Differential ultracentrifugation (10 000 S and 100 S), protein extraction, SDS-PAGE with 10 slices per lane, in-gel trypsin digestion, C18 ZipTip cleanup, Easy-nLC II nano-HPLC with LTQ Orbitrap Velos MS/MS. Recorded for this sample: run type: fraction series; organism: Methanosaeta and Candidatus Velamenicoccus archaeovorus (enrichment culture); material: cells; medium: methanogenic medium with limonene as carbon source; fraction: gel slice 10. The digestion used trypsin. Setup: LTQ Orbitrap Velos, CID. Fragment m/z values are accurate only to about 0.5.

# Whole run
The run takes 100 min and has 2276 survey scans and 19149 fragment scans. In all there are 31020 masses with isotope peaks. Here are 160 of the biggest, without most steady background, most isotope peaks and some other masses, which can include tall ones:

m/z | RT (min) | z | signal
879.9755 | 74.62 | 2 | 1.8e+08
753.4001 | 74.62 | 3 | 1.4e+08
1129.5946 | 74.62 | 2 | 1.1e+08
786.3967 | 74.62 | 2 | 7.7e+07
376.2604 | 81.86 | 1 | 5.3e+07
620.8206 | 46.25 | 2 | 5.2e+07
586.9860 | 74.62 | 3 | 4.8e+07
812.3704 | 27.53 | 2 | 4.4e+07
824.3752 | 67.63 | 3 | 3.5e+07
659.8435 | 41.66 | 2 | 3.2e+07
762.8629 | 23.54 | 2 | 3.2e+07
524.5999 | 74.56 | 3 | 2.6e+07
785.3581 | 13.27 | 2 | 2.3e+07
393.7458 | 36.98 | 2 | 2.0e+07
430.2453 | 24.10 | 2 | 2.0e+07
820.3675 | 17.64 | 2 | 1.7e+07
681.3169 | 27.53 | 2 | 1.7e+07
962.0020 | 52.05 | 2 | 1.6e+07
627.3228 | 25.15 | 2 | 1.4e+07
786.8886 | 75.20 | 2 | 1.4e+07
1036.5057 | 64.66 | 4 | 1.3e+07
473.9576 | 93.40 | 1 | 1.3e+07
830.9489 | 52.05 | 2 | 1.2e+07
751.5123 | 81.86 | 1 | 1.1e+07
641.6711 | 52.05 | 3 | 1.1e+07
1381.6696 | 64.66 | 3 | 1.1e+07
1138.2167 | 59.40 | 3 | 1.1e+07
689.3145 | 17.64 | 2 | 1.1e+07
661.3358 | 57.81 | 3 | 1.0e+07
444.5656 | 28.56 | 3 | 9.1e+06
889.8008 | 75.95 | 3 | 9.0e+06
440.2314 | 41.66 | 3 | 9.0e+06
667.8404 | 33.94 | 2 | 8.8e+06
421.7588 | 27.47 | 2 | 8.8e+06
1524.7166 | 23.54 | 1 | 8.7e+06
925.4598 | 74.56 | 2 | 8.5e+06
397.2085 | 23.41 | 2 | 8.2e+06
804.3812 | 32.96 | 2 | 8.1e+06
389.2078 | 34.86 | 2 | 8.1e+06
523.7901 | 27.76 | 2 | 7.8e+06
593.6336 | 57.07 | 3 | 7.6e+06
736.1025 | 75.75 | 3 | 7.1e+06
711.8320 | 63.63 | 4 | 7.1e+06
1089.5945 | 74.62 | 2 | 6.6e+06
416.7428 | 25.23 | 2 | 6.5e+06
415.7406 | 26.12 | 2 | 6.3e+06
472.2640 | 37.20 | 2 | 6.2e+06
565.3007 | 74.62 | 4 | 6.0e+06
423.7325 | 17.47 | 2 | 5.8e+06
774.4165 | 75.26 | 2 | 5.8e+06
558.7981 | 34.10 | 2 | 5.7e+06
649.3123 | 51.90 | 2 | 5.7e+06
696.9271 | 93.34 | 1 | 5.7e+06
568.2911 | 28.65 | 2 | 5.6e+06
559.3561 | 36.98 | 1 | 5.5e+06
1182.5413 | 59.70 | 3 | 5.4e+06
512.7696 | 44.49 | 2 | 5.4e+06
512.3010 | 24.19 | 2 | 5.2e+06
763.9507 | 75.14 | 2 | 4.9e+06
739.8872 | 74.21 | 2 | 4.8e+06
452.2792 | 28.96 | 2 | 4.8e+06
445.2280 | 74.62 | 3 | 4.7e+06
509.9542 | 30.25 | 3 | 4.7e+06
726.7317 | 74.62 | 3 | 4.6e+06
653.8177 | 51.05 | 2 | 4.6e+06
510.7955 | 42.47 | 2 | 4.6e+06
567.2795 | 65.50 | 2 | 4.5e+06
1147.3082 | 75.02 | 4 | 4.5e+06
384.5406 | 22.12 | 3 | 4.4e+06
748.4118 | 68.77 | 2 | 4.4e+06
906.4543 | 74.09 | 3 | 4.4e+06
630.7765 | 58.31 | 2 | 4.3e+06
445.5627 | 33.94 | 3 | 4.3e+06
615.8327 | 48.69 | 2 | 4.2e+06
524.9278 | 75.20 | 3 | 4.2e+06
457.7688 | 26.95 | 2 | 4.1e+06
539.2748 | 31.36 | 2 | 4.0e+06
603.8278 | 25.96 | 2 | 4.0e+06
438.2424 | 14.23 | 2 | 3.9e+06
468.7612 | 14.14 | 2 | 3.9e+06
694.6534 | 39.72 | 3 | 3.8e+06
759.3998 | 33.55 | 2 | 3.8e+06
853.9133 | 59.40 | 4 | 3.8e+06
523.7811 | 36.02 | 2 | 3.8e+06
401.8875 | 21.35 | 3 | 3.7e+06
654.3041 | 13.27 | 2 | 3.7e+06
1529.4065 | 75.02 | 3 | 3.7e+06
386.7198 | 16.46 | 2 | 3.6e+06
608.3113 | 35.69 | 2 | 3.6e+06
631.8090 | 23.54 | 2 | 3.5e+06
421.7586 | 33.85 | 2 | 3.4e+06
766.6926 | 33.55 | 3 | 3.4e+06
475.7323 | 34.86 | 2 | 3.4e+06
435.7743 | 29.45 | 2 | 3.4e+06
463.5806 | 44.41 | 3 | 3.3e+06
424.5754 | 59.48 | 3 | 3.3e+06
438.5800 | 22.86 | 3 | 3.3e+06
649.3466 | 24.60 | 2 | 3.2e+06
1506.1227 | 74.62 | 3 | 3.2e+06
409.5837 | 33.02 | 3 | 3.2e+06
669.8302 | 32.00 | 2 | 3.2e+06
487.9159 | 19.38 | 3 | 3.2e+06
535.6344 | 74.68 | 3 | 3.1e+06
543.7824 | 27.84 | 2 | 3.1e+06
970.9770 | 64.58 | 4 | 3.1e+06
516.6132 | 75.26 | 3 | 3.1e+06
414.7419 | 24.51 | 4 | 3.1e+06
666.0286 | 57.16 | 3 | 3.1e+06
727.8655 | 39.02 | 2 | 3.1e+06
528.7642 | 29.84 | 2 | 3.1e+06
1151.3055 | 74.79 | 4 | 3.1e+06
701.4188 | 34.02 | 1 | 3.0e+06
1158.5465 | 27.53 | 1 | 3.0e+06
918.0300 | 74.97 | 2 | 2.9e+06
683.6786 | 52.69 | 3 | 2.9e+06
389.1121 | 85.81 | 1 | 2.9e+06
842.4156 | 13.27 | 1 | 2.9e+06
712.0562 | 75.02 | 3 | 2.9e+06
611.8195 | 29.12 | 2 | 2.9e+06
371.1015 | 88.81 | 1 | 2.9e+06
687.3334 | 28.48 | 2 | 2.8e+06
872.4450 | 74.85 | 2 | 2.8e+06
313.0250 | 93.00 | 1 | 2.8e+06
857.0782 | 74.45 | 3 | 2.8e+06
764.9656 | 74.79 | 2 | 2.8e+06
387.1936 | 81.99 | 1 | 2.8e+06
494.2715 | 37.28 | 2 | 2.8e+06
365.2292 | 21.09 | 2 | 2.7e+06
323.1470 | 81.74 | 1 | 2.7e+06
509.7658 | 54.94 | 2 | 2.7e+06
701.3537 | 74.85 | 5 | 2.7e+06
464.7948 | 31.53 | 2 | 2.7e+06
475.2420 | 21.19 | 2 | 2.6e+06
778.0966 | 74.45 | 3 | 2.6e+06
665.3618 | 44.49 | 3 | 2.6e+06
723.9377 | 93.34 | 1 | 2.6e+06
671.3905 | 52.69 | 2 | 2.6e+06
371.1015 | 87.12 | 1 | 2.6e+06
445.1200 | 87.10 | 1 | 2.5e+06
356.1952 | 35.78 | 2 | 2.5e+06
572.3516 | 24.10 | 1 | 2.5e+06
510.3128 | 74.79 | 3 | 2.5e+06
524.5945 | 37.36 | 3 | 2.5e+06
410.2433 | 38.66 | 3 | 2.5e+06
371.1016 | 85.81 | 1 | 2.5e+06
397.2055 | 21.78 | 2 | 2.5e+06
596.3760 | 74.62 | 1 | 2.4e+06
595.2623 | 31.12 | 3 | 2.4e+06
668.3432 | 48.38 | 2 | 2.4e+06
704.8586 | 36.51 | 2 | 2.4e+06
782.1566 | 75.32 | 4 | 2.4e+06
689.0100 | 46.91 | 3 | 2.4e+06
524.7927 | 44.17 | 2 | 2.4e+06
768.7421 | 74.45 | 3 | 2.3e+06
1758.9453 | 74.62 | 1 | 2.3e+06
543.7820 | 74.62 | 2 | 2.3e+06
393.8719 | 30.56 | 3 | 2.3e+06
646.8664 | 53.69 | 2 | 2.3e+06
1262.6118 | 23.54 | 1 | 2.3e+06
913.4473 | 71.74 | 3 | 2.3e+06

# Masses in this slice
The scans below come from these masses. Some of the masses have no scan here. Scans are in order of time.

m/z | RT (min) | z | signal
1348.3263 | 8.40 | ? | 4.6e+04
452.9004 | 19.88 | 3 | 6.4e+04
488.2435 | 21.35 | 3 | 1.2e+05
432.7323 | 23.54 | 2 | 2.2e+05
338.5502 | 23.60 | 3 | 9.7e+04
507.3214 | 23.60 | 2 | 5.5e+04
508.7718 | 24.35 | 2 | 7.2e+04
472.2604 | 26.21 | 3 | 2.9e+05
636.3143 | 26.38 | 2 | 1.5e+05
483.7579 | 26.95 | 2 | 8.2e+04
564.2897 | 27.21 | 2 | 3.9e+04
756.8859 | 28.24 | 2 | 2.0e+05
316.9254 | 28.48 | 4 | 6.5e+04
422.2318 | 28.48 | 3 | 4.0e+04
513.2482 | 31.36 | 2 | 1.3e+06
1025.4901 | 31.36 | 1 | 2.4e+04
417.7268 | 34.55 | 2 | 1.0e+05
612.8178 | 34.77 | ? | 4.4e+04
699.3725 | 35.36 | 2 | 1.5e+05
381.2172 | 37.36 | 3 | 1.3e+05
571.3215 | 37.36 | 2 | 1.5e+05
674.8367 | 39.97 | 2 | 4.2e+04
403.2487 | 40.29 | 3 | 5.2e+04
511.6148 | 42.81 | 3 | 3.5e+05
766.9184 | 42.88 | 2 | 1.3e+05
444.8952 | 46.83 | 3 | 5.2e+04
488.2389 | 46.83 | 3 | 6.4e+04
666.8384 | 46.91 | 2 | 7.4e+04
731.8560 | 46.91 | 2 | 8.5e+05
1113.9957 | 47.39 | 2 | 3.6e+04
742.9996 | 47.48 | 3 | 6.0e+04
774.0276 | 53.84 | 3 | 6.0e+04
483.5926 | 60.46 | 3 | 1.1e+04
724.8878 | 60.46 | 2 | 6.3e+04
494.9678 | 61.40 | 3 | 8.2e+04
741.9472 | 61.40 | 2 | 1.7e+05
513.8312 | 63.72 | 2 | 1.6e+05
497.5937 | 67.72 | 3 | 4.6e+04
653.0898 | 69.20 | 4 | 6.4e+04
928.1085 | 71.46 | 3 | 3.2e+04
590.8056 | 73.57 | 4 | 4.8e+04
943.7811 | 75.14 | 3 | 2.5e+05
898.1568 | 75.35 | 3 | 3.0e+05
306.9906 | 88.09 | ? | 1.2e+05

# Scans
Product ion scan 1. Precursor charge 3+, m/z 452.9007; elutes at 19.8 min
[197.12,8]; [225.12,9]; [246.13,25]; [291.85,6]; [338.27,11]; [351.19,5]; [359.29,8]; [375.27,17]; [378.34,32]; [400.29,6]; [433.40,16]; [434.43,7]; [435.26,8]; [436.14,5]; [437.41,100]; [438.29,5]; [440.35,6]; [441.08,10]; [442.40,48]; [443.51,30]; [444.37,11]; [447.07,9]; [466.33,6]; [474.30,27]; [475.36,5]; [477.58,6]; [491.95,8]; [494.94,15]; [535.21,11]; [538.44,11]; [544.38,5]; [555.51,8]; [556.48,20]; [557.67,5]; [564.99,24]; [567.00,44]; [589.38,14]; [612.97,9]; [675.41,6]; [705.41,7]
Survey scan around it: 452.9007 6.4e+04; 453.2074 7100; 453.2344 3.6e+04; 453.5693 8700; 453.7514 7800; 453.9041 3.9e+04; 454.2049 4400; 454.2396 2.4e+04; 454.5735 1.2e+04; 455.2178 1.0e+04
Annotated peaks: {"246.13": "y2 +AR", "375.27": "y3 +E", "474.30": "y4 +V", "589.38": "y5 +D", "437.41": "y7^2+ +RK", "494.94": "y8^2+ +D", "538.44": "y9^2+ +S", "567.00": "y10^2+ +G", "378.34": "y10^3+", "225.12": "b2 +[Gln->pyro-Glu]-QL", "442.40": "b8^2+", "491.95": "b9^2+ +V", "556.48": "b10^2+ +E", "351.19": "b4-18", "433.40": "b8-18^2+", "197.12": "a2", "359.29": "y6^2+ or y9^3+", "447.07": "precursor-18^3+", "475.36": "y4 13C"}
Shortlist:
1) [Gln->pyro-Glu]-QLGSDRKDVEAR [99%]

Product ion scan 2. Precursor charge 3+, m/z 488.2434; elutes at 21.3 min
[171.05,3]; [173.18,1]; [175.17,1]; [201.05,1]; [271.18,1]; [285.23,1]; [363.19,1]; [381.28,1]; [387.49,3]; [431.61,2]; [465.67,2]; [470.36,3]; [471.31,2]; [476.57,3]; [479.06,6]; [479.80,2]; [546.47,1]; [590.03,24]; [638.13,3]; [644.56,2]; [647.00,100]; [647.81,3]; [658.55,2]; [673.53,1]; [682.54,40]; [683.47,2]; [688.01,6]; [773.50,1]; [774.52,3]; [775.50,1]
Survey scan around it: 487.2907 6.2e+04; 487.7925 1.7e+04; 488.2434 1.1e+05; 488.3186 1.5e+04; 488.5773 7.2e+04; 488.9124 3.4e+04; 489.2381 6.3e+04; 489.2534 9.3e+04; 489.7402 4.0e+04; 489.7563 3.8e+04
Annotated peaks: no assignments
Shortlist: no confident match

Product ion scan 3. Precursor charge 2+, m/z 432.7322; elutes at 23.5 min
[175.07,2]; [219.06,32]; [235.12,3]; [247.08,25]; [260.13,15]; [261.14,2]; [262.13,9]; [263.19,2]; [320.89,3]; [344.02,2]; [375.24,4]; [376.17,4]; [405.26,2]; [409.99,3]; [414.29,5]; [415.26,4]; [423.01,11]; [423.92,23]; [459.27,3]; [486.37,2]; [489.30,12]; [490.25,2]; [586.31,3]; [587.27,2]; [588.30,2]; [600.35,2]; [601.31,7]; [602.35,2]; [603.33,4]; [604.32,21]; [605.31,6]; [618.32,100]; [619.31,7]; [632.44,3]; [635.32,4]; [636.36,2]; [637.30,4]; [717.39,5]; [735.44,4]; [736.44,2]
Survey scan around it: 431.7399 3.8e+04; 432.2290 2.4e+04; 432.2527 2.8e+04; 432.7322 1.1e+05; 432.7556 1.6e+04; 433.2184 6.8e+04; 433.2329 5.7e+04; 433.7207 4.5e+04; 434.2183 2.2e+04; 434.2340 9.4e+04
Annotated peaks: {"175.07": "y1 +R", "262.13": "y2 +S", "375.24": "y3 +I", "489.30": "y4 +N", "618.32": "y5 +E", "717.39": "y6 +V", "247.08": "b2 +FV", "376.17": "b3 +E", "490.25": "b4 +N", "603.33": "b5 +I", "600.35": "y5-18", "601.31": "y5-17", "586.31": "b5-17", "219.06": "a2", "423.92": "precursor-18^2+", "602.35": "y5-17 13C", "619.31": "y5 13C"}
Shortlist:
1) FVENISR [99%]

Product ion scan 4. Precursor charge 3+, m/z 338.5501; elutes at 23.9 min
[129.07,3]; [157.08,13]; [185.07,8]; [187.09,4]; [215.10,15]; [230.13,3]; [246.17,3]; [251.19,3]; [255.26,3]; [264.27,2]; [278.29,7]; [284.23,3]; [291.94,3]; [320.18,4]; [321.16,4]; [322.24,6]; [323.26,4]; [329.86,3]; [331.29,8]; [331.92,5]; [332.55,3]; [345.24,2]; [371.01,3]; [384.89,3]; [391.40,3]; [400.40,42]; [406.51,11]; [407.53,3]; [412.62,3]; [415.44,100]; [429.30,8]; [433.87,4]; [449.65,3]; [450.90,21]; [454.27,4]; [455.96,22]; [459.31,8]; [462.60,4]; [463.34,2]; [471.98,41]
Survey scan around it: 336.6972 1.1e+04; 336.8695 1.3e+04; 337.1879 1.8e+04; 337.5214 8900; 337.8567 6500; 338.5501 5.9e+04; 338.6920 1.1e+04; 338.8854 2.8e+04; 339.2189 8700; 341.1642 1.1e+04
Annotated peaks: {"246.17": "y2 +VK", "345.24": "y3 +V", "459.31": "y5 +GG", "415.44": "y8^2+ +KIE", "471.98": "y9^2+ +L", "185.07": "b2 +AL", "406.51": "y8-18^2+", "157.08": "a2 or b3^2+"}
Shortlist:
1) ALKIEGGVVK [90%]

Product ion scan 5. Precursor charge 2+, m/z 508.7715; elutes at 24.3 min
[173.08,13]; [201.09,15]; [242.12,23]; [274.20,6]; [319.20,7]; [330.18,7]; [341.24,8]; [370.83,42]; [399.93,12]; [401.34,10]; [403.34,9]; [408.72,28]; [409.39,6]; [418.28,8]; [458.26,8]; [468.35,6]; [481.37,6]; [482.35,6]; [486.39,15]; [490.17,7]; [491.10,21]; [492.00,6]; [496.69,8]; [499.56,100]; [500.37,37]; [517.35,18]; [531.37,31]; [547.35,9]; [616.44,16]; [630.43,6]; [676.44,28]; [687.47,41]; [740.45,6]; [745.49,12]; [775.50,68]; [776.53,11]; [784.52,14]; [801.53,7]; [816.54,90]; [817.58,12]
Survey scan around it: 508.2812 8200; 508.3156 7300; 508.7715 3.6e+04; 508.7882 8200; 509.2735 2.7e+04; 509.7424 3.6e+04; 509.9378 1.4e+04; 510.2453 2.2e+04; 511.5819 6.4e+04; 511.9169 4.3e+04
Annotated peaks: {"274.20": "y2 +VR", "403.34": "y3 +E", "531.37": "y4 +Q", "630.43": "y5 +V", "687.47": "y6 +G", "816.54": "y7 +E", "408.72": "y7^2+", "201.09": "b2 +SL", "330.18": "b3 +E", "486.39": "b5 +GV", "399.93": "y7-18^2+", "468.35": "b5-18", "173.08": "a2", "458.26": "a5", "499.56": "precursor-18^2+", "817.58": "y7 13C"}
Shortlist:
1) SLEGVQEVR [99%]

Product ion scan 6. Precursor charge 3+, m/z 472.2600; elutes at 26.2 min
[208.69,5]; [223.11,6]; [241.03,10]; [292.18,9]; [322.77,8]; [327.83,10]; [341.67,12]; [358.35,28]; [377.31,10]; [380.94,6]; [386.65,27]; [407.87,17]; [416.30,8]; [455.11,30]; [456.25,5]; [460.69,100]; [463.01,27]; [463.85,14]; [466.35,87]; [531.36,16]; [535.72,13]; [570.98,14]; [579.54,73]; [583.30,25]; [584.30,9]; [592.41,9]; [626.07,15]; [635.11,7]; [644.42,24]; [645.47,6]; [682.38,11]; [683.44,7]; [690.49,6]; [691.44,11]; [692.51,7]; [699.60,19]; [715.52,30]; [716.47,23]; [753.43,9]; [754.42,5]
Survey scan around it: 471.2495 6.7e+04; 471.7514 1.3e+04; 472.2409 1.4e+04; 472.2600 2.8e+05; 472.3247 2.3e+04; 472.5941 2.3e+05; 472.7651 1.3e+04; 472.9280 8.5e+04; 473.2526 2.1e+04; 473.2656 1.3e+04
Annotated peaks: {"416.30": "y3 +LRK", "208.69": "y3^2+", "531.36": "y4 +D", "644.42": "y5 +L", "322.77": "y5^2+", "715.52": "y6 +A", "358.35": "y6^2+", "407.87": "y7^2+ +V", "535.72": "y9^2+ +QQ", "579.54": "y10^2+ +S", "241.03": "b2-17", "583.30": "b5-18", "682.38": "b6-18", "341.67": "b6-18^2+", "377.31": "b7-18^2+", "626.07": "b11-18^2+", "386.65": "b7^2+ or y10^3+", "466.35": "precursor-18^3+", "645.47": "y5 13C"}
Shortlist:
1) QESQQVALDLRK [99%]

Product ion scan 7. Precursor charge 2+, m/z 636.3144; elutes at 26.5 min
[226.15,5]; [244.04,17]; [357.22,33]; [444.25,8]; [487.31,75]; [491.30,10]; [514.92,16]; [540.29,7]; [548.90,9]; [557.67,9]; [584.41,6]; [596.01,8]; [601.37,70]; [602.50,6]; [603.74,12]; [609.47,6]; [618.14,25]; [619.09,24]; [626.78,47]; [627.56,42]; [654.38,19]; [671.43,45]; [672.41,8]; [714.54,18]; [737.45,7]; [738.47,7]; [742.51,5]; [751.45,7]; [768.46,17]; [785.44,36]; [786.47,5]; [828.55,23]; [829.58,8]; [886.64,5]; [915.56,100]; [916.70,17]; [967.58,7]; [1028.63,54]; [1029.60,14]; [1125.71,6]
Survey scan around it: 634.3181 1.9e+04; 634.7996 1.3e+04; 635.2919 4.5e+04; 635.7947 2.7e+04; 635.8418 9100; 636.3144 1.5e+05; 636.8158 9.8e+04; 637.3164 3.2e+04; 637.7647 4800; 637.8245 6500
Annotated peaks: {"487.31": "y4", "601.37": "y5 +N", "714.54": "y6 +L", "828.55": "y7 +N", "915.56": "y8 +S", "1028.63": "y9 +I", "514.92": "y9^2+", "244.04": "b2 +NE", "357.22": "b3 +I", "444.25": "b4 +S", "671.43": "b6 +NL", "785.44": "b7 +N", "1125.71": "b10 +PNE", "584.41": "y5-17", "226.15": "b2-18", "540.29": "b5-18", "654.38": "b6-17", "768.46": "b7-17", "602.50": "y5 13C", "672.41": "b6 13C", "786.47": "b7 13C", "829.58": "y7 13C", "916.70": "y8 13C", "1029.60": "y9 13C"}
Shortlist:
1) NEISNLNPNEK [99%]

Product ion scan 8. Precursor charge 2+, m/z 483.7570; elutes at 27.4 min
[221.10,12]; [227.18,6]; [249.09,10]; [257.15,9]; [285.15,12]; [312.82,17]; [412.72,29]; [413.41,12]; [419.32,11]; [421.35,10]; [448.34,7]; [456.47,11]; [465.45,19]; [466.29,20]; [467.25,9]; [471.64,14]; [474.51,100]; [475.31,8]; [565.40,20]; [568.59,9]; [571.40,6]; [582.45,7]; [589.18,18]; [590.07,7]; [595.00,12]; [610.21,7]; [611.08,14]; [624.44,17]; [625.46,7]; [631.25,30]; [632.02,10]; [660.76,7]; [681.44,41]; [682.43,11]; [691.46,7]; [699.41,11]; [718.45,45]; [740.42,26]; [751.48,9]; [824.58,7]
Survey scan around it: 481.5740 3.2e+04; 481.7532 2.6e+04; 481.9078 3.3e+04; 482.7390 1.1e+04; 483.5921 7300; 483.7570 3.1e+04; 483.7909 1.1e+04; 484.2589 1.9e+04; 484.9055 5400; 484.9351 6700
Annotated peaks: {"571.40": "y5", "718.45": "y6 +F", "249.09": "b2 +TF", "227.18": "y2-17", "221.10": "a2", "474.51": "precursor-18^2+"}
Shortlist:
1) TFFAQQPK [40%]
2) another sequence or form [60%]

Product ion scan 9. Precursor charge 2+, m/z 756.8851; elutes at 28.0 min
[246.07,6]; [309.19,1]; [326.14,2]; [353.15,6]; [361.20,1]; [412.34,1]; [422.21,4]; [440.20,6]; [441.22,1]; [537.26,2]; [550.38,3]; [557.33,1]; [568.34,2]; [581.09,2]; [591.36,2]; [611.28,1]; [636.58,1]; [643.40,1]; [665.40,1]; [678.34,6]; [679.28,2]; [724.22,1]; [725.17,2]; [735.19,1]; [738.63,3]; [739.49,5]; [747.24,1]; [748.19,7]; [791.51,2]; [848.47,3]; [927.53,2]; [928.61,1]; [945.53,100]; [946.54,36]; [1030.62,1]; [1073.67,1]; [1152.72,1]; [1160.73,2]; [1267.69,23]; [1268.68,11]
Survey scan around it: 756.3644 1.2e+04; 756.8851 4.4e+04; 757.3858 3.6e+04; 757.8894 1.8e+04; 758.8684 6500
Annotated peaks: {"246.07": "y2 +AR", "361.20": "y3 +D", "591.36": "y5 +TE", "678.34": "y6 +S", "848.47": "y8 +GL", "945.53": "y9 +P", "1160.73": "y11 +SK", "581.09": "y11^2+", "353.15": "b3 +[Gln->pyro-Glu]-QIQ", "440.20": "b4 +S", "1267.69": "b12", "927.53": "y9-18", "422.21": "b4-18", "550.38": "b5-18", "441.22": "b4 13C", "679.28": "y6 13C", "928.61": "y9-18 13C", "946.54": "y9 13C", "1268.68": "b12 13C"}
Shortlist:
1) [Gln->pyro-Glu]-QIQSKPGLSTEDAR [99%]

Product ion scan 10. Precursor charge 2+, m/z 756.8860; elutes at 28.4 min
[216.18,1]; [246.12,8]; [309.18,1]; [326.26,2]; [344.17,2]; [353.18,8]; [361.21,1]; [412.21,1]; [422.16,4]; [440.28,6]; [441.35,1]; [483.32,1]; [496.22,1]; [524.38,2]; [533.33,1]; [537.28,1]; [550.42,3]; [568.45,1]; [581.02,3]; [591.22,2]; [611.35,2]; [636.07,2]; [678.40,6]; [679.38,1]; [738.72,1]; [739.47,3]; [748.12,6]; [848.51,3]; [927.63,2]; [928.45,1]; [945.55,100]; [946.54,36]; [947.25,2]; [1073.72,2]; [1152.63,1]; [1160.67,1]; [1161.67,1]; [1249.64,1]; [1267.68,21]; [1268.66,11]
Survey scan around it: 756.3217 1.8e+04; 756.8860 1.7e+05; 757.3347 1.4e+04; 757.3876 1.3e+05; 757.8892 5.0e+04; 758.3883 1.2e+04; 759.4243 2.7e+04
The same precursor as scan 9 and at about the same time. Shared peaks include scan 9's b4, b12, y2, y3, y6, y8, y9 and y11^2+.
Annotated peaks: {"246.12": "y2 +AR", "361.21": "y3 +D", "678.40": "y6 +STE", "848.51": "y8 +GL", "945.55": "y9 +P", "581.02": "y11^2+ +SK", "353.18": "b3 +[Gln->pyro-Glu]-QIQ", "440.28": "b4 +S", "1152.63": "b11", "1267.68": "b12 +D", "927.63": "y9-18", "422.16": "b4-18", "550.42": "b5-18", "748.12": "precursor-18^2+", "441.35": "b4 13C", "679.38": "y6 13C", "946.54": "y9 13C", "1268.66": "b12 13C"}
Shortlist:
1) [Gln->pyro-Glu]-QIQSKPGLSTEDAR [99%]

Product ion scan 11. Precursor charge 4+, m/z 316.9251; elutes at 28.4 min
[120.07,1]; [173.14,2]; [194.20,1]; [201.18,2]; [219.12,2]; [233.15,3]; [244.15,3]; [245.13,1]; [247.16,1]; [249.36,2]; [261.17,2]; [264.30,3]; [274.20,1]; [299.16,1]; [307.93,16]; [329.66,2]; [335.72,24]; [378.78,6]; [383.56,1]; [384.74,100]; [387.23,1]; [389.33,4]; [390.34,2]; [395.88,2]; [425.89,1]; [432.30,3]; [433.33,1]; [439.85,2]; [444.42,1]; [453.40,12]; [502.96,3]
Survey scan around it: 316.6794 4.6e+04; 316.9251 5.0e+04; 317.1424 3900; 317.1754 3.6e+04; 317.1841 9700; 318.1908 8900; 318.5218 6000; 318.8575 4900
Annotated peaks: {"395.88": "y6^2+", "264.30": "y6^3+", "453.40": "y7^2+ +D", "502.96": "y8^2+ +V", "335.72": "y8^3+", "384.74": "y9^3+ +F", "233.15": "a2"}
Shortlist:
1) IFVDHEHLVR [99%]

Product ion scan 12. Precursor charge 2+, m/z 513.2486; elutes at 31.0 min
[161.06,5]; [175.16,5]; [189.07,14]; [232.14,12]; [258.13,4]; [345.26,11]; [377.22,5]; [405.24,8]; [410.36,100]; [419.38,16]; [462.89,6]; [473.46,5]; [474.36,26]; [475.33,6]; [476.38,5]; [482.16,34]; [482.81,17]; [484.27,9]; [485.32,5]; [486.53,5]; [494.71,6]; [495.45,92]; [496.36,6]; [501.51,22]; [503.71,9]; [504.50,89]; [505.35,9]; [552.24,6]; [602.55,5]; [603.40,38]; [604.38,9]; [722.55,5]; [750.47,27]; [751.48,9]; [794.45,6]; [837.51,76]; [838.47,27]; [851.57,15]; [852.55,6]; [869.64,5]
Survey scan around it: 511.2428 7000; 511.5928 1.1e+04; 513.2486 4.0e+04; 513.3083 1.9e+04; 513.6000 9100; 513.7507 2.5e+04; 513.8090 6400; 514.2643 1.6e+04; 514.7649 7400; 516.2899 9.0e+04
Annotated peaks: {"175.16": "y1 +R", "232.14": "y2 +G", "345.26": "y3 +L", "474.36": "y4 +E", "603.40": "y5 +E", "750.47": "y6 +F", "837.51": "y7 +S", "419.38": "y7^2+", "462.89": "y8^2+ +S", "189.07": "b2 +TS", "552.24": "b5 +SFE", "794.45": "b7 +EL", "851.57": "b8 +G", "410.36": "y7-18^2+", "258.13": "b3-18", "405.24": "b4-18", "161.06": "a2", "504.50": "precursor-18^2+", "475.33": "y4 13C", "604.38": "y5 13C", "751.48": "y6 13C", "838.47": "y7 13C", "852.55": "b8 13C"}
Shortlist:
1) TSSFEELGR [99%]

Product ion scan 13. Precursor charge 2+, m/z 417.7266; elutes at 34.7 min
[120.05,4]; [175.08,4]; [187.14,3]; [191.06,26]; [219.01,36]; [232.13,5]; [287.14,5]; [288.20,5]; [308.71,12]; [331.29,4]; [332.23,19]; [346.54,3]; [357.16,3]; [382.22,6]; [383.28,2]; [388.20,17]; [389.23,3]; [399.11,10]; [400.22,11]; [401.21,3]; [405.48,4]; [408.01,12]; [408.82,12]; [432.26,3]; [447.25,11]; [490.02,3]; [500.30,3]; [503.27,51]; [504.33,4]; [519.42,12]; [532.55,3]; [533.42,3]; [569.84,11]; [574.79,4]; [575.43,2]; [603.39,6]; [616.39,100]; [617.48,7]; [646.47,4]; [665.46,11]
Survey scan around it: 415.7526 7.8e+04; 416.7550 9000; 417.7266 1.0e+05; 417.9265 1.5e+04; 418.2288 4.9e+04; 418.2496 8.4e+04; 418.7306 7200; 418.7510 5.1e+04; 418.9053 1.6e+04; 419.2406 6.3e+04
Annotated peaks: {"175.08": "y1 +R", "232.13": "y2 +G", "331.29": "y3 +V", "388.20": "y4 +G", "503.27": "y5 +D", "616.39": "y6 +I", "308.71": "y6^2+", "382.22": "y7^2+ +F", "219.01": "b2 +AF", "332.23": "b3 +I", "447.25": "b4 +D", "603.39": "b6 +GV", "191.06": "a2", "120.05": "imm. F", "389.23": "y4 13C", "617.48": "y6 13C"}
Shortlist:
1) AFIDGVGR [99%]

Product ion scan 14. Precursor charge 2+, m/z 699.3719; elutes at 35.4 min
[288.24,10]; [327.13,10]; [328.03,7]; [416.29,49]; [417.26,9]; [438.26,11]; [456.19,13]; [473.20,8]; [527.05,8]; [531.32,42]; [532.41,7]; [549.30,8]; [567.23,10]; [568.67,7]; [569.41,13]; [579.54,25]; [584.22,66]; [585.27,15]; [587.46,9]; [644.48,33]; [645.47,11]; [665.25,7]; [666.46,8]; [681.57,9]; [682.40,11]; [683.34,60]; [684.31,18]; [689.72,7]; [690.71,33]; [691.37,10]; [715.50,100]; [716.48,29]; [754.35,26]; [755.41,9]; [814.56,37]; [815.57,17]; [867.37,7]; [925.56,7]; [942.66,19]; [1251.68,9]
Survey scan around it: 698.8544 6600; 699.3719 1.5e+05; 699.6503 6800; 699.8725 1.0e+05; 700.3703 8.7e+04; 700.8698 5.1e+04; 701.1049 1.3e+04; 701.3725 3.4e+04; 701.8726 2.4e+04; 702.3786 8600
Against scan 6, the neutral mass is about 17.03 Da lighter. Shared peaks include that scan's y3, y4, y5, y6 and y10^2+.
Annotated peaks: {"416.29": "y3 +LRK", "531.32": "y4 +D", "644.48": "y5 +L", "715.50": "y6 +A", "814.56": "y7 +V", "942.66": "y8 +Q", "579.54": "y10^2+ +SQ", "456.19": "b4", "584.22": "b5 +Q", "683.34": "b6 +V", "754.35": "b7 +A", "867.37": "b8 +L", "1251.68": "b11 +DLR", "925.56": "y8-17", "527.05": "y9-18^2+", "438.26": "b4-18", "567.23": "b5-17", "665.25": "b6-18", "690.71": "precursor-18^2+", "417.26": "y3 13C", "532.41": "y4 13C", "585.27": "b5 13C", "645.47": "y5 13C", "684.31": "b6 13C", "716.48": "y6 13C", "755.41": "b7 13C", "815.57": "y7 13C"}
Shortlist:
1) [Gln->pyro-Glu]-QESQQVALDLRK [99%]

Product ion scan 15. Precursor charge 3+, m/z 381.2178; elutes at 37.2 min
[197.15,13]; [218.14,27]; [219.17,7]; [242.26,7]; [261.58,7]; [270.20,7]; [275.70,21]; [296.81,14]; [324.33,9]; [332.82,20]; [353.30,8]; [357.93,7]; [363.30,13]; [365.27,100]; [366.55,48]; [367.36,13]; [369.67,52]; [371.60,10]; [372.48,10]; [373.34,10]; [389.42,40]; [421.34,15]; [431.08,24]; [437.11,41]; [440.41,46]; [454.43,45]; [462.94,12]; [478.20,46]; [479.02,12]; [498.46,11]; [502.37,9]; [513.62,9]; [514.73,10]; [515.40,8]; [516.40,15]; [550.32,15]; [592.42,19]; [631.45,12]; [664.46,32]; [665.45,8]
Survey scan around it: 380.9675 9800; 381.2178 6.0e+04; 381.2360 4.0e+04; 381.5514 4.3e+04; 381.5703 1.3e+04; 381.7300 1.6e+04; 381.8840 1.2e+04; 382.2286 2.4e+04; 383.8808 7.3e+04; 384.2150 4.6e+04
Annotated peaks: {"218.14": "y2 +AK", "365.27": "y3 +F", "478.20": "y4 +L", "592.42": "y5 +N", "296.81": "y5^2+", "357.93": "y9^3+", "421.34": "b4", "550.32": "b5 +E", "275.70": "b5^2+", "664.46": "b6 +N", "332.82": "b6^2+", "389.42": "b7^2+ +L", "462.94": "b8^2+ +F", "498.46": "b9^2+ +A", "479.02": "y4 13C", "665.45": "b6 13C"}
Shortlist:
1) AHIVENLFAK [99%]

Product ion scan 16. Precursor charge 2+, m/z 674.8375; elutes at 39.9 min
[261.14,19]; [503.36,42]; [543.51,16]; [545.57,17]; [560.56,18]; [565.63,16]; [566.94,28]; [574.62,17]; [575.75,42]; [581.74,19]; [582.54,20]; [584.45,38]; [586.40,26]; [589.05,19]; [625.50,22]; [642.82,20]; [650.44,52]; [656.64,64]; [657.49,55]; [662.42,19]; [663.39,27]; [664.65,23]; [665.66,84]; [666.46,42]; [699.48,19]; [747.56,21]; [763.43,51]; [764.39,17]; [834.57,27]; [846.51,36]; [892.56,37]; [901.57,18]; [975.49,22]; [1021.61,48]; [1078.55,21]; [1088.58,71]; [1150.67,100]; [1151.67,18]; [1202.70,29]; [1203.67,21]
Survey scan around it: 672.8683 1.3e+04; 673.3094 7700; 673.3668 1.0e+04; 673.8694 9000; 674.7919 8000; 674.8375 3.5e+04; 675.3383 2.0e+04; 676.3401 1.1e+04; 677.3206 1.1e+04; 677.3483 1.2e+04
Annotated peaks: {"261.14": "y2 +NK", "503.36": "y4 +EL", "650.44": "y5 +M[Oxidation]", "763.43": "y6 +L", "892.56": "y7 +E", "1021.61": "y8 +E", "1150.67": "y9 +E", "575.75": "y9^2+", "625.50": "y10^2+ +V", "586.40": "b5", "699.48": "b6 +L", "846.51": "b7 +M[Oxidation]", "975.49": "b8 +E", "1088.58": "b9 +L", "1202.70": "b10 +N", "566.94": "y9-18^2+", "665.66": "precursor-18^2+", "764.39": "y6 13C", "1151.67": "y9 13C", "1203.67": "b10 13C"}
Shortlist:
1) VVEEELM[Oxidation]ELNK [99%]

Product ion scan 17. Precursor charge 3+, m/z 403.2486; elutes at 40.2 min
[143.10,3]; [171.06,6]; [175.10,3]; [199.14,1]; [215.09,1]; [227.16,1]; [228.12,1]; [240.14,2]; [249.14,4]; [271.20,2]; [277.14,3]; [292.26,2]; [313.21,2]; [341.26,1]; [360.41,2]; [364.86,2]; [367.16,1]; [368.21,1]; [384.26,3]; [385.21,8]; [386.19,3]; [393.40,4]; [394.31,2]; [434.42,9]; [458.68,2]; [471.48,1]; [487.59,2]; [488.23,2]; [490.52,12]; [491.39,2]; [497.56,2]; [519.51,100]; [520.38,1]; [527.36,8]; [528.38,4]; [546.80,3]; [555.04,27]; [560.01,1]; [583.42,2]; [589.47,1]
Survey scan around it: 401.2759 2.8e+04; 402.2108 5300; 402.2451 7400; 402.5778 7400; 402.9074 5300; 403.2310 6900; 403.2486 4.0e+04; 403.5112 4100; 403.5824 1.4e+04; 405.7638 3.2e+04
Annotated peaks: {"175.10": "y1 +R", "583.42": "y5", "434.42": "y7^2+ +FH", "490.52": "y8^2+ +I", "519.51": "y9^2+ +G", "555.04": "y10^2+ +A", "171.06": "b2 +VA", "143.10": "a2"}
Shortlist:
1) VAGIFHPVVIR [99%]

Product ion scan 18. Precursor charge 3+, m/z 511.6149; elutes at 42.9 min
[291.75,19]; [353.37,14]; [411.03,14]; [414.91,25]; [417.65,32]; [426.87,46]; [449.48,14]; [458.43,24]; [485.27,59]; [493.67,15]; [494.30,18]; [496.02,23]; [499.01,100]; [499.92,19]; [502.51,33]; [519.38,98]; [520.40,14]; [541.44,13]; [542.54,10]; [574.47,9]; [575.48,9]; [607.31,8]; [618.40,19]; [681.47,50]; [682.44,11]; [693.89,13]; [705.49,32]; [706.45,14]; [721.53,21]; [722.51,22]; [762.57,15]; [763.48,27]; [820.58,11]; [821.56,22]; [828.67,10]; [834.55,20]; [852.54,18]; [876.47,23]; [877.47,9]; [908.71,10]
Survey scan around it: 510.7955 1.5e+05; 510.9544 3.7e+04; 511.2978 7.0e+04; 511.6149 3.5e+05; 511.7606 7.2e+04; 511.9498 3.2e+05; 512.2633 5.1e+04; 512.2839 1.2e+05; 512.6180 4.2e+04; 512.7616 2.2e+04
Annotated peaks: {"519.38": "y5", "618.40": "y6 +V", "705.49": "y7 +S", "353.37": "y7^2+", "852.54": "y8 +F", "426.87": "y8^2+", "485.27": "b4", "291.75": "b5^2+ +P", "681.47": "b6 +V", "828.67": "b7 +F", "414.91": "b7^2+", "458.43": "b8^2+ +S", "834.55": "y8-18", "449.48": "b8-18^2+", "499.01": "b9-18^2+", "693.89": "b13^2+ or y13-18^2+", "520.40": "y5 13C", "682.44": "b6 13C", "706.45": "y7 13C"}
Shortlist:
1) KENIPVFSVGDTVK [99%]

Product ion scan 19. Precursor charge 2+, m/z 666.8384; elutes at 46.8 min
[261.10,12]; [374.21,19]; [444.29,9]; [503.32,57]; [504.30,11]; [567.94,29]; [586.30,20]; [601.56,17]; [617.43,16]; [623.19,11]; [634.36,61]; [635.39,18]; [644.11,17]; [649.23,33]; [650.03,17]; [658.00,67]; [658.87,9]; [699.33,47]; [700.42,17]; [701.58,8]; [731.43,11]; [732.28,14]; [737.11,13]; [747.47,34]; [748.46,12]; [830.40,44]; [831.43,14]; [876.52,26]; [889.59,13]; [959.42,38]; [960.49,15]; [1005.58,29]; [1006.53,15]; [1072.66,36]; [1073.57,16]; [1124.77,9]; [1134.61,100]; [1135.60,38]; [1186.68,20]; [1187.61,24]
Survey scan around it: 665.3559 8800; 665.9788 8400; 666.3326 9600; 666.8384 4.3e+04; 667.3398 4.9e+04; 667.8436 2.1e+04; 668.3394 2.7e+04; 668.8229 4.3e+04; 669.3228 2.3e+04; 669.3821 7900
Against scan 16, this peptide measures about 16.00 Da lighter. The peaks in common include scan 16's b5, b6, y2 and y4. Moved by the same mass: scan 16's b7 to 830.40, b8 to 959.42, b9 to 1072.66, b10 to 1186.68, y5 to 634.36.
Annotated peaks: {"261.10": "y2 +NK", "503.32": "y4 +EL", "634.36": "y5 +M", "747.47": "y6 +L", "876.52": "y7 +E", "1005.58": "y8 +E", "1134.61": "y9 +E", "567.94": "y9^2+", "586.30": "b5", "699.33": "b6 +L", "830.40": "b7 +M", "959.42": "b8 +E", "1072.66": "b9 +L", "1186.68": "b10 +N", "374.21": "y3 or y6^2+", "617.43": "y10^2+ or y5-17", "658.00": "precursor-18^2+", "504.30": "y4 13C", "635.39": "y5 13C", "700.42": "b6 13C", "748.46": "y6 13C", "831.43": "b7 13C", "960.49": "b8 13C", "1006.53": "y8 13C", "1073.57": "b9 13C", "1135.60": "y9 13C"}
Shortlist:
1) VVEEELMELNK [99%]

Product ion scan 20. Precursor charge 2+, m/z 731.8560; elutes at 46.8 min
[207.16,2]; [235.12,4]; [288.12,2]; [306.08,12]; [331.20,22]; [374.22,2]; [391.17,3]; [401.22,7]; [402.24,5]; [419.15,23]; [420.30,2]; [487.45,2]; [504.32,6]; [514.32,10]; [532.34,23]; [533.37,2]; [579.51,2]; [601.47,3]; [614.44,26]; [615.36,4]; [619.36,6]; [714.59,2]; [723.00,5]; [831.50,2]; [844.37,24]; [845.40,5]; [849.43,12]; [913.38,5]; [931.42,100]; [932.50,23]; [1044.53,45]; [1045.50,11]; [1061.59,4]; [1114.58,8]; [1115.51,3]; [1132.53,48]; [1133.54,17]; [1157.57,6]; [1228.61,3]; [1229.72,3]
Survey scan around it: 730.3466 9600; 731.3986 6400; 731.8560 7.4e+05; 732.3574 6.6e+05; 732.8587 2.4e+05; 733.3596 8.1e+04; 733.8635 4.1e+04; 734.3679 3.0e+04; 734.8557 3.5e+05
Annotated peaks: {"331.20": "y3 +PSK", "614.44": "y6 +PDA", "844.37": "y8 +DD", "931.42": "y9 +S", "1044.53": "y10 +I", "1157.57": "y11 +L", "1228.61": "y12 +A", "235.12": "b2 +SF", "306.08": "b3 +A", "419.15": "b4 +L", "532.34": "b5 +I", "619.36": "b6 +S", "849.43": "b8 +DD", "1061.59": "b10 +PD", "1132.53": "b11 +A", "1229.72": "b12 +P", "913.38": "y9-18", "288.12": "b3-18", "401.22": "b4-18", "514.32": "b5-18", "601.47": "b6-18", "831.50": "b8-18", "1114.58": "b11-18", "207.16": "a2", "391.17": "a4", "504.32": "a5", "723.00": "precursor-18^2+", "420.30": "b4 13C", "533.37": "b5 13C", "615.36": "y6 13C", "845.40": "y8 13C", "932.50": "y9 13C", "1045.50": "y10 13C", "1133.54": "b11 13C"}
Shortlist:
1) SFALISDDPDAPSK [99%]

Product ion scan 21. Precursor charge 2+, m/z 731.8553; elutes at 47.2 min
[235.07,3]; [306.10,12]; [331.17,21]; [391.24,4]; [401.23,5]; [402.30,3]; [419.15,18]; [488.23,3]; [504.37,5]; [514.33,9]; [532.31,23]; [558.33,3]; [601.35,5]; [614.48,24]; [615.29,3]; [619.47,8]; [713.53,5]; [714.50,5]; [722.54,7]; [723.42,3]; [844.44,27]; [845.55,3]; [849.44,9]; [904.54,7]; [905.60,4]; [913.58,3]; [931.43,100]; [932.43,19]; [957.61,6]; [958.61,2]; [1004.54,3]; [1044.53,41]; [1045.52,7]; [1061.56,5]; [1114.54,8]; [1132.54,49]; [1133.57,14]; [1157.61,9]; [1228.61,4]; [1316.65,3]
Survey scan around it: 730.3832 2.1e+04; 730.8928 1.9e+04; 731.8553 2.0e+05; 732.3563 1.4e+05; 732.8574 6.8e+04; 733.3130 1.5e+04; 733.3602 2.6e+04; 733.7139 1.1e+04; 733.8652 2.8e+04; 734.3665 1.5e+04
Same precursor as scan 20 and at about the same time. Shared peaks include scan 20's b11, y3, y6, y8, y9, y10, y11 and y12.
Annotated peaks: {"331.17": "y3 +PSK", "402.30": "y4 +A", "614.48": "y6 +PD", "844.44": "y8 +DD", "931.43": "y9 +S", "1044.53": "y10 +I", "1157.61": "y11 +L", "1228.61": "y12 +A", "235.07": "b2 +SF", "306.10": "b3 +A", "419.15": "b4 +L", "532.31": "b5 +I", "619.47": "b6 +S", "849.44": "b8 +DD", "1061.56": "b10 +PD", "1132.54": "b11 +A", "1316.65": "b13 +PS", "401.23": "b4-18", "514.33": "b5-18", "601.35": "b6-18", "1114.54": "b11-18", "391.24": "a4", "504.37": "a5", "615.29": "y6 13C", "845.55": "y8 13C", "932.43": "y9 13C", "1045.52": "y10 13C", "1133.57": "b11 13C"}
Shortlist:
1) SFALISDDPDAPSK [99%]

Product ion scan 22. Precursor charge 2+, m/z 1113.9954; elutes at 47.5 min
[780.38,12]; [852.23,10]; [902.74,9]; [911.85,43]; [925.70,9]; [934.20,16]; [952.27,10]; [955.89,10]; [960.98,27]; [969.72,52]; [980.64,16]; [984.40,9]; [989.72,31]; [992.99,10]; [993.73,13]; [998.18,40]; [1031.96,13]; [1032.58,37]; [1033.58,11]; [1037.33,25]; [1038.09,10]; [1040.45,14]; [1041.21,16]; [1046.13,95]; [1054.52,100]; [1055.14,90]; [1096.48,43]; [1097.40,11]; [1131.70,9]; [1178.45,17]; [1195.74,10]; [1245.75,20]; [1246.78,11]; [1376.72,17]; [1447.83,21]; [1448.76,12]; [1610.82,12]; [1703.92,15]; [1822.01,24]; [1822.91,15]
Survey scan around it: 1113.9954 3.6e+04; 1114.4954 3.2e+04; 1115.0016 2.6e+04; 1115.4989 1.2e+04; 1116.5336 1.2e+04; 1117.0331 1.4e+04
Annotated peaks: {"1032.58": "y10", "1131.70": "y11 +V", "1245.75": "y12 +N", "1376.72": "y13 +M", "1447.83": "y14 +A", "1610.82": "y15 +Y", "1822.01": "y17 +PN", "911.85": "y17^2+", "992.99": "y18^2+ +Y", "780.38": "b7", "1096.48": "b10 +AMN", "1195.74": "b11 +V", "1703.92": "b16", "934.20": "b17^2+ +Y", "969.72": "b18^2+ +A", "998.18": "b19^2+ +G", "1054.52": "b20^2+ +I", "902.74": "y17-18^2+", "1041.21": "y19-18^2+", "1033.58": "y10 13C", "1097.40": "b10 13C", "1246.78": "y12 13C", "1448.76": "y14 13C", "1822.91": "y17 13C"}
Shortlist:
1) GANYPNYAMNVGHQGEYAGIT [99%]

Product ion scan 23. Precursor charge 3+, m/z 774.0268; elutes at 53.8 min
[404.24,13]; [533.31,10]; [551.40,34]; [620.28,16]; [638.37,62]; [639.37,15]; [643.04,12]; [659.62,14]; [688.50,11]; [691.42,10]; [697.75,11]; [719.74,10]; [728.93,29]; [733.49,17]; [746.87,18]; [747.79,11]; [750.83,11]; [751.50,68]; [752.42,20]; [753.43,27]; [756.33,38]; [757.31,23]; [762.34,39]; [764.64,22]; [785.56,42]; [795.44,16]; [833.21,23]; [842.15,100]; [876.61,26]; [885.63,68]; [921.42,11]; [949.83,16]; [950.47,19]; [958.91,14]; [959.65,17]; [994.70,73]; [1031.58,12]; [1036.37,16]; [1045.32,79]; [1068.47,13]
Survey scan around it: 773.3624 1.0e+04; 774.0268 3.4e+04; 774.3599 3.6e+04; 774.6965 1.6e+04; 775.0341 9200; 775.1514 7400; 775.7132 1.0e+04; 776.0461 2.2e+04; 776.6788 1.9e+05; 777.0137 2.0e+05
Annotated peaks: {"404.24": "y4", "551.40": "y5 +F", "638.37": "y6 +S", "751.50": "y7 +I", "795.44": "b7", "1068.47": "b10 +SGE", "643.04": "b12^2+ +SE", "728.93": "b14^2+ +DG", "785.56": "b15^2+ +I", "842.15": "b16^2+ +I", "885.63": "b17^2+ +S", "958.91": "b18^2+ +F", "994.70": "b19^2+ +A", "1045.32": "b20^2+ +T", "533.31": "y5-18", "733.49": "y7-18", "876.61": "b17-18^2+", "691.42": "y13^2+ or b13-18^2+", "921.42": "b9-18 or y9", "639.37": "y6 13C", "752.42": "y7 13C"}
Shortlist:
1) HAQESEISGESEDGIISFATGR [99%]

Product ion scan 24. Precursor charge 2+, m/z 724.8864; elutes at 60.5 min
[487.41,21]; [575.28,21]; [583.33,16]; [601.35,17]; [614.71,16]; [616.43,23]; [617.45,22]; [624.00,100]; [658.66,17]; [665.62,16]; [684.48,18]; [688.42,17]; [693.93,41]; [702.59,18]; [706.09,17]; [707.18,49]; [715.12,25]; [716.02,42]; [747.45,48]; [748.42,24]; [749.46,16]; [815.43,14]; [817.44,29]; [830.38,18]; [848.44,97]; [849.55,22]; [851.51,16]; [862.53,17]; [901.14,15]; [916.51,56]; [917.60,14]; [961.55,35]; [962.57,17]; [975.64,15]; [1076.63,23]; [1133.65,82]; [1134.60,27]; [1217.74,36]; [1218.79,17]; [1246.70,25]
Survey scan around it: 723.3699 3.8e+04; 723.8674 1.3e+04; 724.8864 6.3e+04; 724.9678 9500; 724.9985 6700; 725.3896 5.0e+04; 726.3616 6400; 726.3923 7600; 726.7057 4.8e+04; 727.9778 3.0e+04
Annotated peaks: {"487.41": "y4", "616.43": "y5 +E", "747.45": "y6 +M", "848.44": "y7 +T", "961.55": "y8 +L", "1076.63": "y9 +D", "1133.65": "y10 +G", "1246.70": "y11 +I", "624.00": "y11^2+", "601.35": "b6", "583.33": "b6-18", "684.48": "b7-18", "815.43": "b8-18", "716.02": "precursor-18^2+", "748.42": "y6 13C", "849.55": "y7 13C", "1134.60": "y10 13C"}
Shortlist:
1) TTIGDLTMEQVLK [99%]

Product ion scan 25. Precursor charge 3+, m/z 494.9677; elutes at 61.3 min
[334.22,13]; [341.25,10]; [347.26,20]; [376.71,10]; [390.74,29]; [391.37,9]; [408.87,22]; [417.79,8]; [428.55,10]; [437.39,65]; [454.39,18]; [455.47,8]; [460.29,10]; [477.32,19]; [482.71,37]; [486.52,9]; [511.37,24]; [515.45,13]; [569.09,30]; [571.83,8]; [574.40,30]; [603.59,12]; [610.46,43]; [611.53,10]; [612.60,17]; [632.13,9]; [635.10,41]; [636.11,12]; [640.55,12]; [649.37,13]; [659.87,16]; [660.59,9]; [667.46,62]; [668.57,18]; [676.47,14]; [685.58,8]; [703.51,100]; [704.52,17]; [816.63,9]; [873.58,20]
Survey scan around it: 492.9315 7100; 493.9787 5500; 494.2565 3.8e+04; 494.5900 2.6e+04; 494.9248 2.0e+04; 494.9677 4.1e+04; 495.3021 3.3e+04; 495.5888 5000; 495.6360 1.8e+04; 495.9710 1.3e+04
Annotated peaks: {"347.26": "y3 +SIK", "460.29": "y4 +I", "574.40": "y5 +N", "703.51": "y6 +E", "816.63": "y7 +I", "408.87": "y7^2+", "873.58": "y8 +G", "437.39": "y8^2+", "515.45": "y10^2+ +GV", "571.83": "y11^2+ +L", "685.58": "y14^2+ +GAV", "341.25": "b4", "454.39": "b5 +L", "511.37": "b6 +G", "610.46": "b7 +V", "667.46": "b8 +G", "334.22": "b8^2+", "390.74": "b9^2+ +I", "569.09": "b12^2+ +ENI", "603.59": "b13-18^2+", "612.60": "b13^2+ or y12-18^2+", "611.53": "b7 13C", "668.57": "b8 13C", "704.52": "y6 13C"}
Shortlist:
1) IGAVLGVGIENISIK [99%]

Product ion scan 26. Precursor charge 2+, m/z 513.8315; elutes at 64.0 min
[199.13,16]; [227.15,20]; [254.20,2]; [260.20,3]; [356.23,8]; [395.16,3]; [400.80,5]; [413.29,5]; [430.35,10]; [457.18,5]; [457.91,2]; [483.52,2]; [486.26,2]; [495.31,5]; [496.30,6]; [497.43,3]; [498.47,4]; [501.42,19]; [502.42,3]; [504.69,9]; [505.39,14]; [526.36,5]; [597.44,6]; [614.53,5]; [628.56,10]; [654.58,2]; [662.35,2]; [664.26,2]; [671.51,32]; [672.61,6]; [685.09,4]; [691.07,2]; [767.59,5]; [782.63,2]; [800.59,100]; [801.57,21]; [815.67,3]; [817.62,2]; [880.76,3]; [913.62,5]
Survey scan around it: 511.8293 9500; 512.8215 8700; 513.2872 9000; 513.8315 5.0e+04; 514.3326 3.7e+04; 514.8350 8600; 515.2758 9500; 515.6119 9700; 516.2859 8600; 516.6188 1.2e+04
Annotated peaks: {"260.20": "y2 +LK", "430.35": "y4 +GI", "501.42": "y5 +A", "614.53": "y6 +I", "671.51": "y7 +G", "800.59": "y8 +E", "400.80": "y8^2+", "913.62": "y9 +L", "227.15": "b2 +LL", "356.23": "b3 +E", "526.36": "b5 +GI", "767.59": "b8 +AGI", "782.63": "y8-18", "199.13": "a2", "498.47": "a5", "504.69": "precursor-18^2+", "502.42": "y5 13C", "672.61": "y7 13C", "801.57": "y8 13C"}
Shortlist:
1) LLEGIAGILK [99%]

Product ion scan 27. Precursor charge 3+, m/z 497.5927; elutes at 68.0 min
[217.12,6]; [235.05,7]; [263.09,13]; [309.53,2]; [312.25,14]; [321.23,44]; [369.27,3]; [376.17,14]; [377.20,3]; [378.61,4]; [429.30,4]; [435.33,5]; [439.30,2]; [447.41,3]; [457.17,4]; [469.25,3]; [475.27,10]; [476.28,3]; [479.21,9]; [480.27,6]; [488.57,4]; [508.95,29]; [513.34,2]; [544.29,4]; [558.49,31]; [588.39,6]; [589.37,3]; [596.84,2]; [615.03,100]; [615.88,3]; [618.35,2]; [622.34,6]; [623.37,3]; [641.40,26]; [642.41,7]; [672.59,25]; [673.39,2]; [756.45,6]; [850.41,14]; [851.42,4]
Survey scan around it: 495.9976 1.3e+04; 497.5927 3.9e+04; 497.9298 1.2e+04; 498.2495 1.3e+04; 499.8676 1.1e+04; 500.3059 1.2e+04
Annotated peaks: {"544.29": "y4", "641.40": "y5 +P", "321.23": "y5^2+", "756.45": "y6 +D", "378.61": "y6^2+", "435.33": "y7^2+ +L", "508.95": "y8^2+ +F", "558.49": "y9^2+ +V", "615.03": "y10^2+ +L", "672.59": "y11^2+ +D", "263.09": "b2 +FD", "376.17": "b3 +L", "475.27": "b4 +V", "622.34": "b5 +F", "850.41": "b7 +LD", "429.30": "y3-18", "457.17": "b4-18", "235.05": "a2", "377.20": "b3 13C", "476.28": "b4 13C", "642.41": "y5 13C"}
Shortlist:
1) FDLVFLDPPYHK [99%]

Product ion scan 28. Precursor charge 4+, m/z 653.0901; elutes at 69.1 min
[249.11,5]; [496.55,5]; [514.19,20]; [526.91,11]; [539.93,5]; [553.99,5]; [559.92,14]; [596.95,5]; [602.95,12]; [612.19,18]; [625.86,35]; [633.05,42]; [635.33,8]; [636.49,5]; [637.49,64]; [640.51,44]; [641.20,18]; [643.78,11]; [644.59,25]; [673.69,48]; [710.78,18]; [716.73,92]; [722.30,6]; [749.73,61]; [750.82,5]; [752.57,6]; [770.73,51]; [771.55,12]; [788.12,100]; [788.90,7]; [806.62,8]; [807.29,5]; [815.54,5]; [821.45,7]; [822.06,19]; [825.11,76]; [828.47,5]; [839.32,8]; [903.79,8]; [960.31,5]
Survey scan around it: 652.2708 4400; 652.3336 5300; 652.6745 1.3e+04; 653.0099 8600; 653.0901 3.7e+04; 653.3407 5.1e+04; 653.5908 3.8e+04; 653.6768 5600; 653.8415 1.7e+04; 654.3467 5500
Annotated peaks: {"821.45": "y6", "770.73": "y14^2+", "514.19": "y14^3+", "839.32": "y15^2+ +H", "559.92": "y15^3+", "903.79": "y16^2+ +E", "602.95": "y16^3+", "960.31": "y17^2+ +I", "640.51": "y17^3+", "673.69": "y18^3+ +V", "716.73": "y19^3+ +E", "749.73": "y20^3+ +V", "249.11": "b2 +M[Oxidation]T", "526.91": "b9-18^2+", "788.12": "y21^3+ or b15-18^2+"}
Shortlist:
1) M[Oxidation]TDVEVIEHPGAALIVPFLDRDR [50%]
2) another sequence or form [50%]

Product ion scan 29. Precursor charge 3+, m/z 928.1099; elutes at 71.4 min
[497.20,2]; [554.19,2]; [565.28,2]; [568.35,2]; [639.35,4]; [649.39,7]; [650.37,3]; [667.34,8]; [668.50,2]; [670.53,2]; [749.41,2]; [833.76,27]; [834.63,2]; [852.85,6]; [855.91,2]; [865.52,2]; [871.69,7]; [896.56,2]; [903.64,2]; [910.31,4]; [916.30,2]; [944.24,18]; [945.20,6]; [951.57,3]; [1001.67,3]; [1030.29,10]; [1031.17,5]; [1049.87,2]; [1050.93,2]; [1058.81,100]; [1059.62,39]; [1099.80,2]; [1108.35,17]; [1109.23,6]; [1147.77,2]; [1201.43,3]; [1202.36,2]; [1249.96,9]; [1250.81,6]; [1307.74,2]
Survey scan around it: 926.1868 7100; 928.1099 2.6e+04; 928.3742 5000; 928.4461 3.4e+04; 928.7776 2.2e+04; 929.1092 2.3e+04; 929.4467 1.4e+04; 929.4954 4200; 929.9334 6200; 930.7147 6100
Annotated peaks: {"749.41": "y7", "951.57": "y9 +SD", "944.24": "y17^2+", "1001.67": "y18^2+ +D", "1030.29": "y19^2+ +G", "1058.81": "y20^2+ +G", "1108.35": "y21^2+ +V", "1201.43": "y22^2+ +W", "1249.96": "y23^2+ +P", "833.76": "y23^3+", "871.69": "y25^3+ +GG", "667.34": "b7", "896.56": "b10 +GGD", "649.39": "b7-18", "650.37": "b7-18 13C", "668.50": "b7 13C"}
Shortlist:
1) GIGGPWVGGDPFTSDIFKSDGTQMGQK [90%]

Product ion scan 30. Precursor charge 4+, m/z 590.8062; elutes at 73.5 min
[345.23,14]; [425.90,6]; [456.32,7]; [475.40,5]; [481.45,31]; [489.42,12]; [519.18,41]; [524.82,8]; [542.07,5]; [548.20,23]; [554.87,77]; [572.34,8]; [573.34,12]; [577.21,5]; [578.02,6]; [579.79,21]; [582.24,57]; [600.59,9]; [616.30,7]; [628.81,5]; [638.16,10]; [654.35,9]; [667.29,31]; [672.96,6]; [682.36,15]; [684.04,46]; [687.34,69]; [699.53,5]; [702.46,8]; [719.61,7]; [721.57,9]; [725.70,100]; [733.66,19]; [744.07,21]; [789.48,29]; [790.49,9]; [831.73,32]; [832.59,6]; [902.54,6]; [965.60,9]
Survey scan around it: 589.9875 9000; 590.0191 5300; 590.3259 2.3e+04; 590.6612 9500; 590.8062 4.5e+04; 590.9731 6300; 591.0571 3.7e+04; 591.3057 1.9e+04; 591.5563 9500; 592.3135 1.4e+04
Annotated peaks: {"345.23": "y3 +LGR", "702.46": "y6 +IED", "789.48": "y7 +S", "902.54": "y8 +L", "684.04": "y12^2+", "733.66": "y13^2+ +V", "489.42": "y13^3+", "831.73": "y15^2+ +PV", "554.87": "y15^3+", "600.59": "y16^3+ +H", "638.16": "y17^3+ +L", "687.34": "y18^3+ +F", "725.70": "y19^3+ +D", "699.53": "b5", "572.34": "y5-17", "790.49": "y7 13C"}
Shortlist:
1) WDFLHPVVPTEHLSIEDLGR [98%]

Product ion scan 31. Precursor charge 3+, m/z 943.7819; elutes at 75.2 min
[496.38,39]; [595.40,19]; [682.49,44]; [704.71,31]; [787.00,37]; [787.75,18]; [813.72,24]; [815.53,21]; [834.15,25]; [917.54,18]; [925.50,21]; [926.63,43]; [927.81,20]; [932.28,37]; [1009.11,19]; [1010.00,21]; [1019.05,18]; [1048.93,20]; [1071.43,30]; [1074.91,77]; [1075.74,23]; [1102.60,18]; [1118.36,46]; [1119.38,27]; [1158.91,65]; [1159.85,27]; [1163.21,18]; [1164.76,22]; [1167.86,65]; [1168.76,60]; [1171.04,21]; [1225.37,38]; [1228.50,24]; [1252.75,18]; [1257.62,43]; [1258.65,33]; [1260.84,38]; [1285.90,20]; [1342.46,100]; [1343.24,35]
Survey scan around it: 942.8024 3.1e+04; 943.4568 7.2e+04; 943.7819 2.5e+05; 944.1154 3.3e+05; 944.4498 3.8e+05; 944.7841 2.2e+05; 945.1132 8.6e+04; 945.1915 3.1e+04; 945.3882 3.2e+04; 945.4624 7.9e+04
Annotated peaks: no assignments
Shortlist: unknown

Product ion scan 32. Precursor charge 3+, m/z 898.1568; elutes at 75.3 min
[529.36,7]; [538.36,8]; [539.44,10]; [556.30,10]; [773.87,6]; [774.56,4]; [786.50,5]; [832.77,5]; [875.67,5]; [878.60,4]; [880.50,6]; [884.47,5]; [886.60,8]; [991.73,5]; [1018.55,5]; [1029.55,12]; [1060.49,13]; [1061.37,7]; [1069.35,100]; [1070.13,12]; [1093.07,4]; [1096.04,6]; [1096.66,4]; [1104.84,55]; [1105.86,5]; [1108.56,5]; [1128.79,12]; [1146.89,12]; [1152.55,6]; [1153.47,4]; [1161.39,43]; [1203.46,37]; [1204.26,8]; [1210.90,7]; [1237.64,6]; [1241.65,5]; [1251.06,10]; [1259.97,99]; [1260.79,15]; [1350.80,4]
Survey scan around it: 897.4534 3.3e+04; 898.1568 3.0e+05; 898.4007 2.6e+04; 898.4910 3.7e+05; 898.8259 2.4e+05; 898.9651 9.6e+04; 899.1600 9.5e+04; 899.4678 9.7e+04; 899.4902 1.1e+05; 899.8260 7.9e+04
Annotated peaks: {"529.36": "y4", "786.50": "y6 +EQ", "1029.55": "y8 +EN", "1128.79": "y9 +V", "1241.65": "y10 +L", "1069.35": "y19^2+", "1104.84": "y20^2+ +A", "1161.39": "y21^2+ +L", "1210.90": "y22^2+ +V", "556.30": "b6", "1237.64": "b13", "1350.80": "b14 +L", "1018.55": "b20^2+", "1146.89": "b22^2+ +QQ", "1203.46": "b23^2+ +L", "1259.97": "b24^2+ +L", "538.36": "b6-18", "539.44": "b6-17", "1060.49": "y19-17^2+ or y19-18^2+", "1251.06": "b24-18^2+ or b24-17^2+"}
Shortlist:
1) GNTVLAPGDDIIALTLVENEQQLLR [99%]

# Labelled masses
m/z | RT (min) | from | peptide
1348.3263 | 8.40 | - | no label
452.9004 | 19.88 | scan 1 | [Gln->pyro-Glu]-QLGSDRKDVEAR
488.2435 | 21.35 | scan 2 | no label
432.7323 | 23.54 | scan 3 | FVENISR
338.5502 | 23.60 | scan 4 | ALKIEGGVVK
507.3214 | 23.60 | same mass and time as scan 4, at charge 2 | ALKIEGGVVK
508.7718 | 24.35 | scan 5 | SLEGVQEVR
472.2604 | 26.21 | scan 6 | QESQQVALDLRK
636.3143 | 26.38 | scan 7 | NEISNLNPNEK
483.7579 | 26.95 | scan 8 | TFFAQQPK (only a guess)
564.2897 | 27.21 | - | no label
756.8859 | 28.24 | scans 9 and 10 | [Gln->pyro-Glu]-QIQSKPGLSTEDAR
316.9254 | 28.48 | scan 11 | IFVDHEHLVR
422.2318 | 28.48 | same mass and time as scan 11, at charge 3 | IFVDHEHLVR
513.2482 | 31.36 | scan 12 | TSSFEELGR
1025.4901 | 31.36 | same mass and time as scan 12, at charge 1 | TSSFEELGR
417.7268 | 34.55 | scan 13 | AFIDGVGR
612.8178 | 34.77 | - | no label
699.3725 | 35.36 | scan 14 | [Gln->pyro-Glu]-QESQQVALDLRK
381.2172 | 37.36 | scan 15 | AHIVENLFAK
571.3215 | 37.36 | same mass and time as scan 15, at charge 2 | AHIVENLFAK
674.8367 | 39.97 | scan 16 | VVEEELM[Oxidation]ELNK
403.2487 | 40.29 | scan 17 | VAGIFHPVVIR
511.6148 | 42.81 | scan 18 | KENIPVFSVGDTVK
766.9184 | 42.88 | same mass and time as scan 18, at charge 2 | KENIPVFSVGDTVK
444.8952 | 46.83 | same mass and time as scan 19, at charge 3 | VVEEELMELNK
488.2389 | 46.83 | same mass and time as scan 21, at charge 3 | SFALISDDPDAPSK
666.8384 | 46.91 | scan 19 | VVEEELMELNK
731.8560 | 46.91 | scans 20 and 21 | SFALISDDPDAPSK
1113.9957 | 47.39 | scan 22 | GANYPNYAMNVGHQGEYAGIT
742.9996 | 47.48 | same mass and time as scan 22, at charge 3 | GANYPNYAMNVGHQGEYAGIT
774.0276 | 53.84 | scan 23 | HAQESEISGESEDGIISFATGR
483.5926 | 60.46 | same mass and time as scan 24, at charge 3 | TTIGDLTMEQVLK
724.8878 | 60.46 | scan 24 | TTIGDLTMEQVLK
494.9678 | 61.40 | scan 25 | IGAVLGVGIENISIK
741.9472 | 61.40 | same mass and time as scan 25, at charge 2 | IGAVLGVGIENISIK
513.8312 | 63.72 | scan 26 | LLEGIAGILK
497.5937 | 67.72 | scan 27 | FDLVFLDPPYHK
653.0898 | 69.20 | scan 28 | M[Oxidation]TDVEVIEHPGAALIVPFLDRDR (uncertain)
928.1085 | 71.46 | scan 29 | GIGGPWVGGDPFTSDIFKSDGTQMGQK
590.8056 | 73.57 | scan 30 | WDFLHPVVPTEHLSIEDLGR
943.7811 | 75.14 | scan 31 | no label
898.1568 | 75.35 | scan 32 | GNTVLAPGDDIIALTLVENEQQLLR
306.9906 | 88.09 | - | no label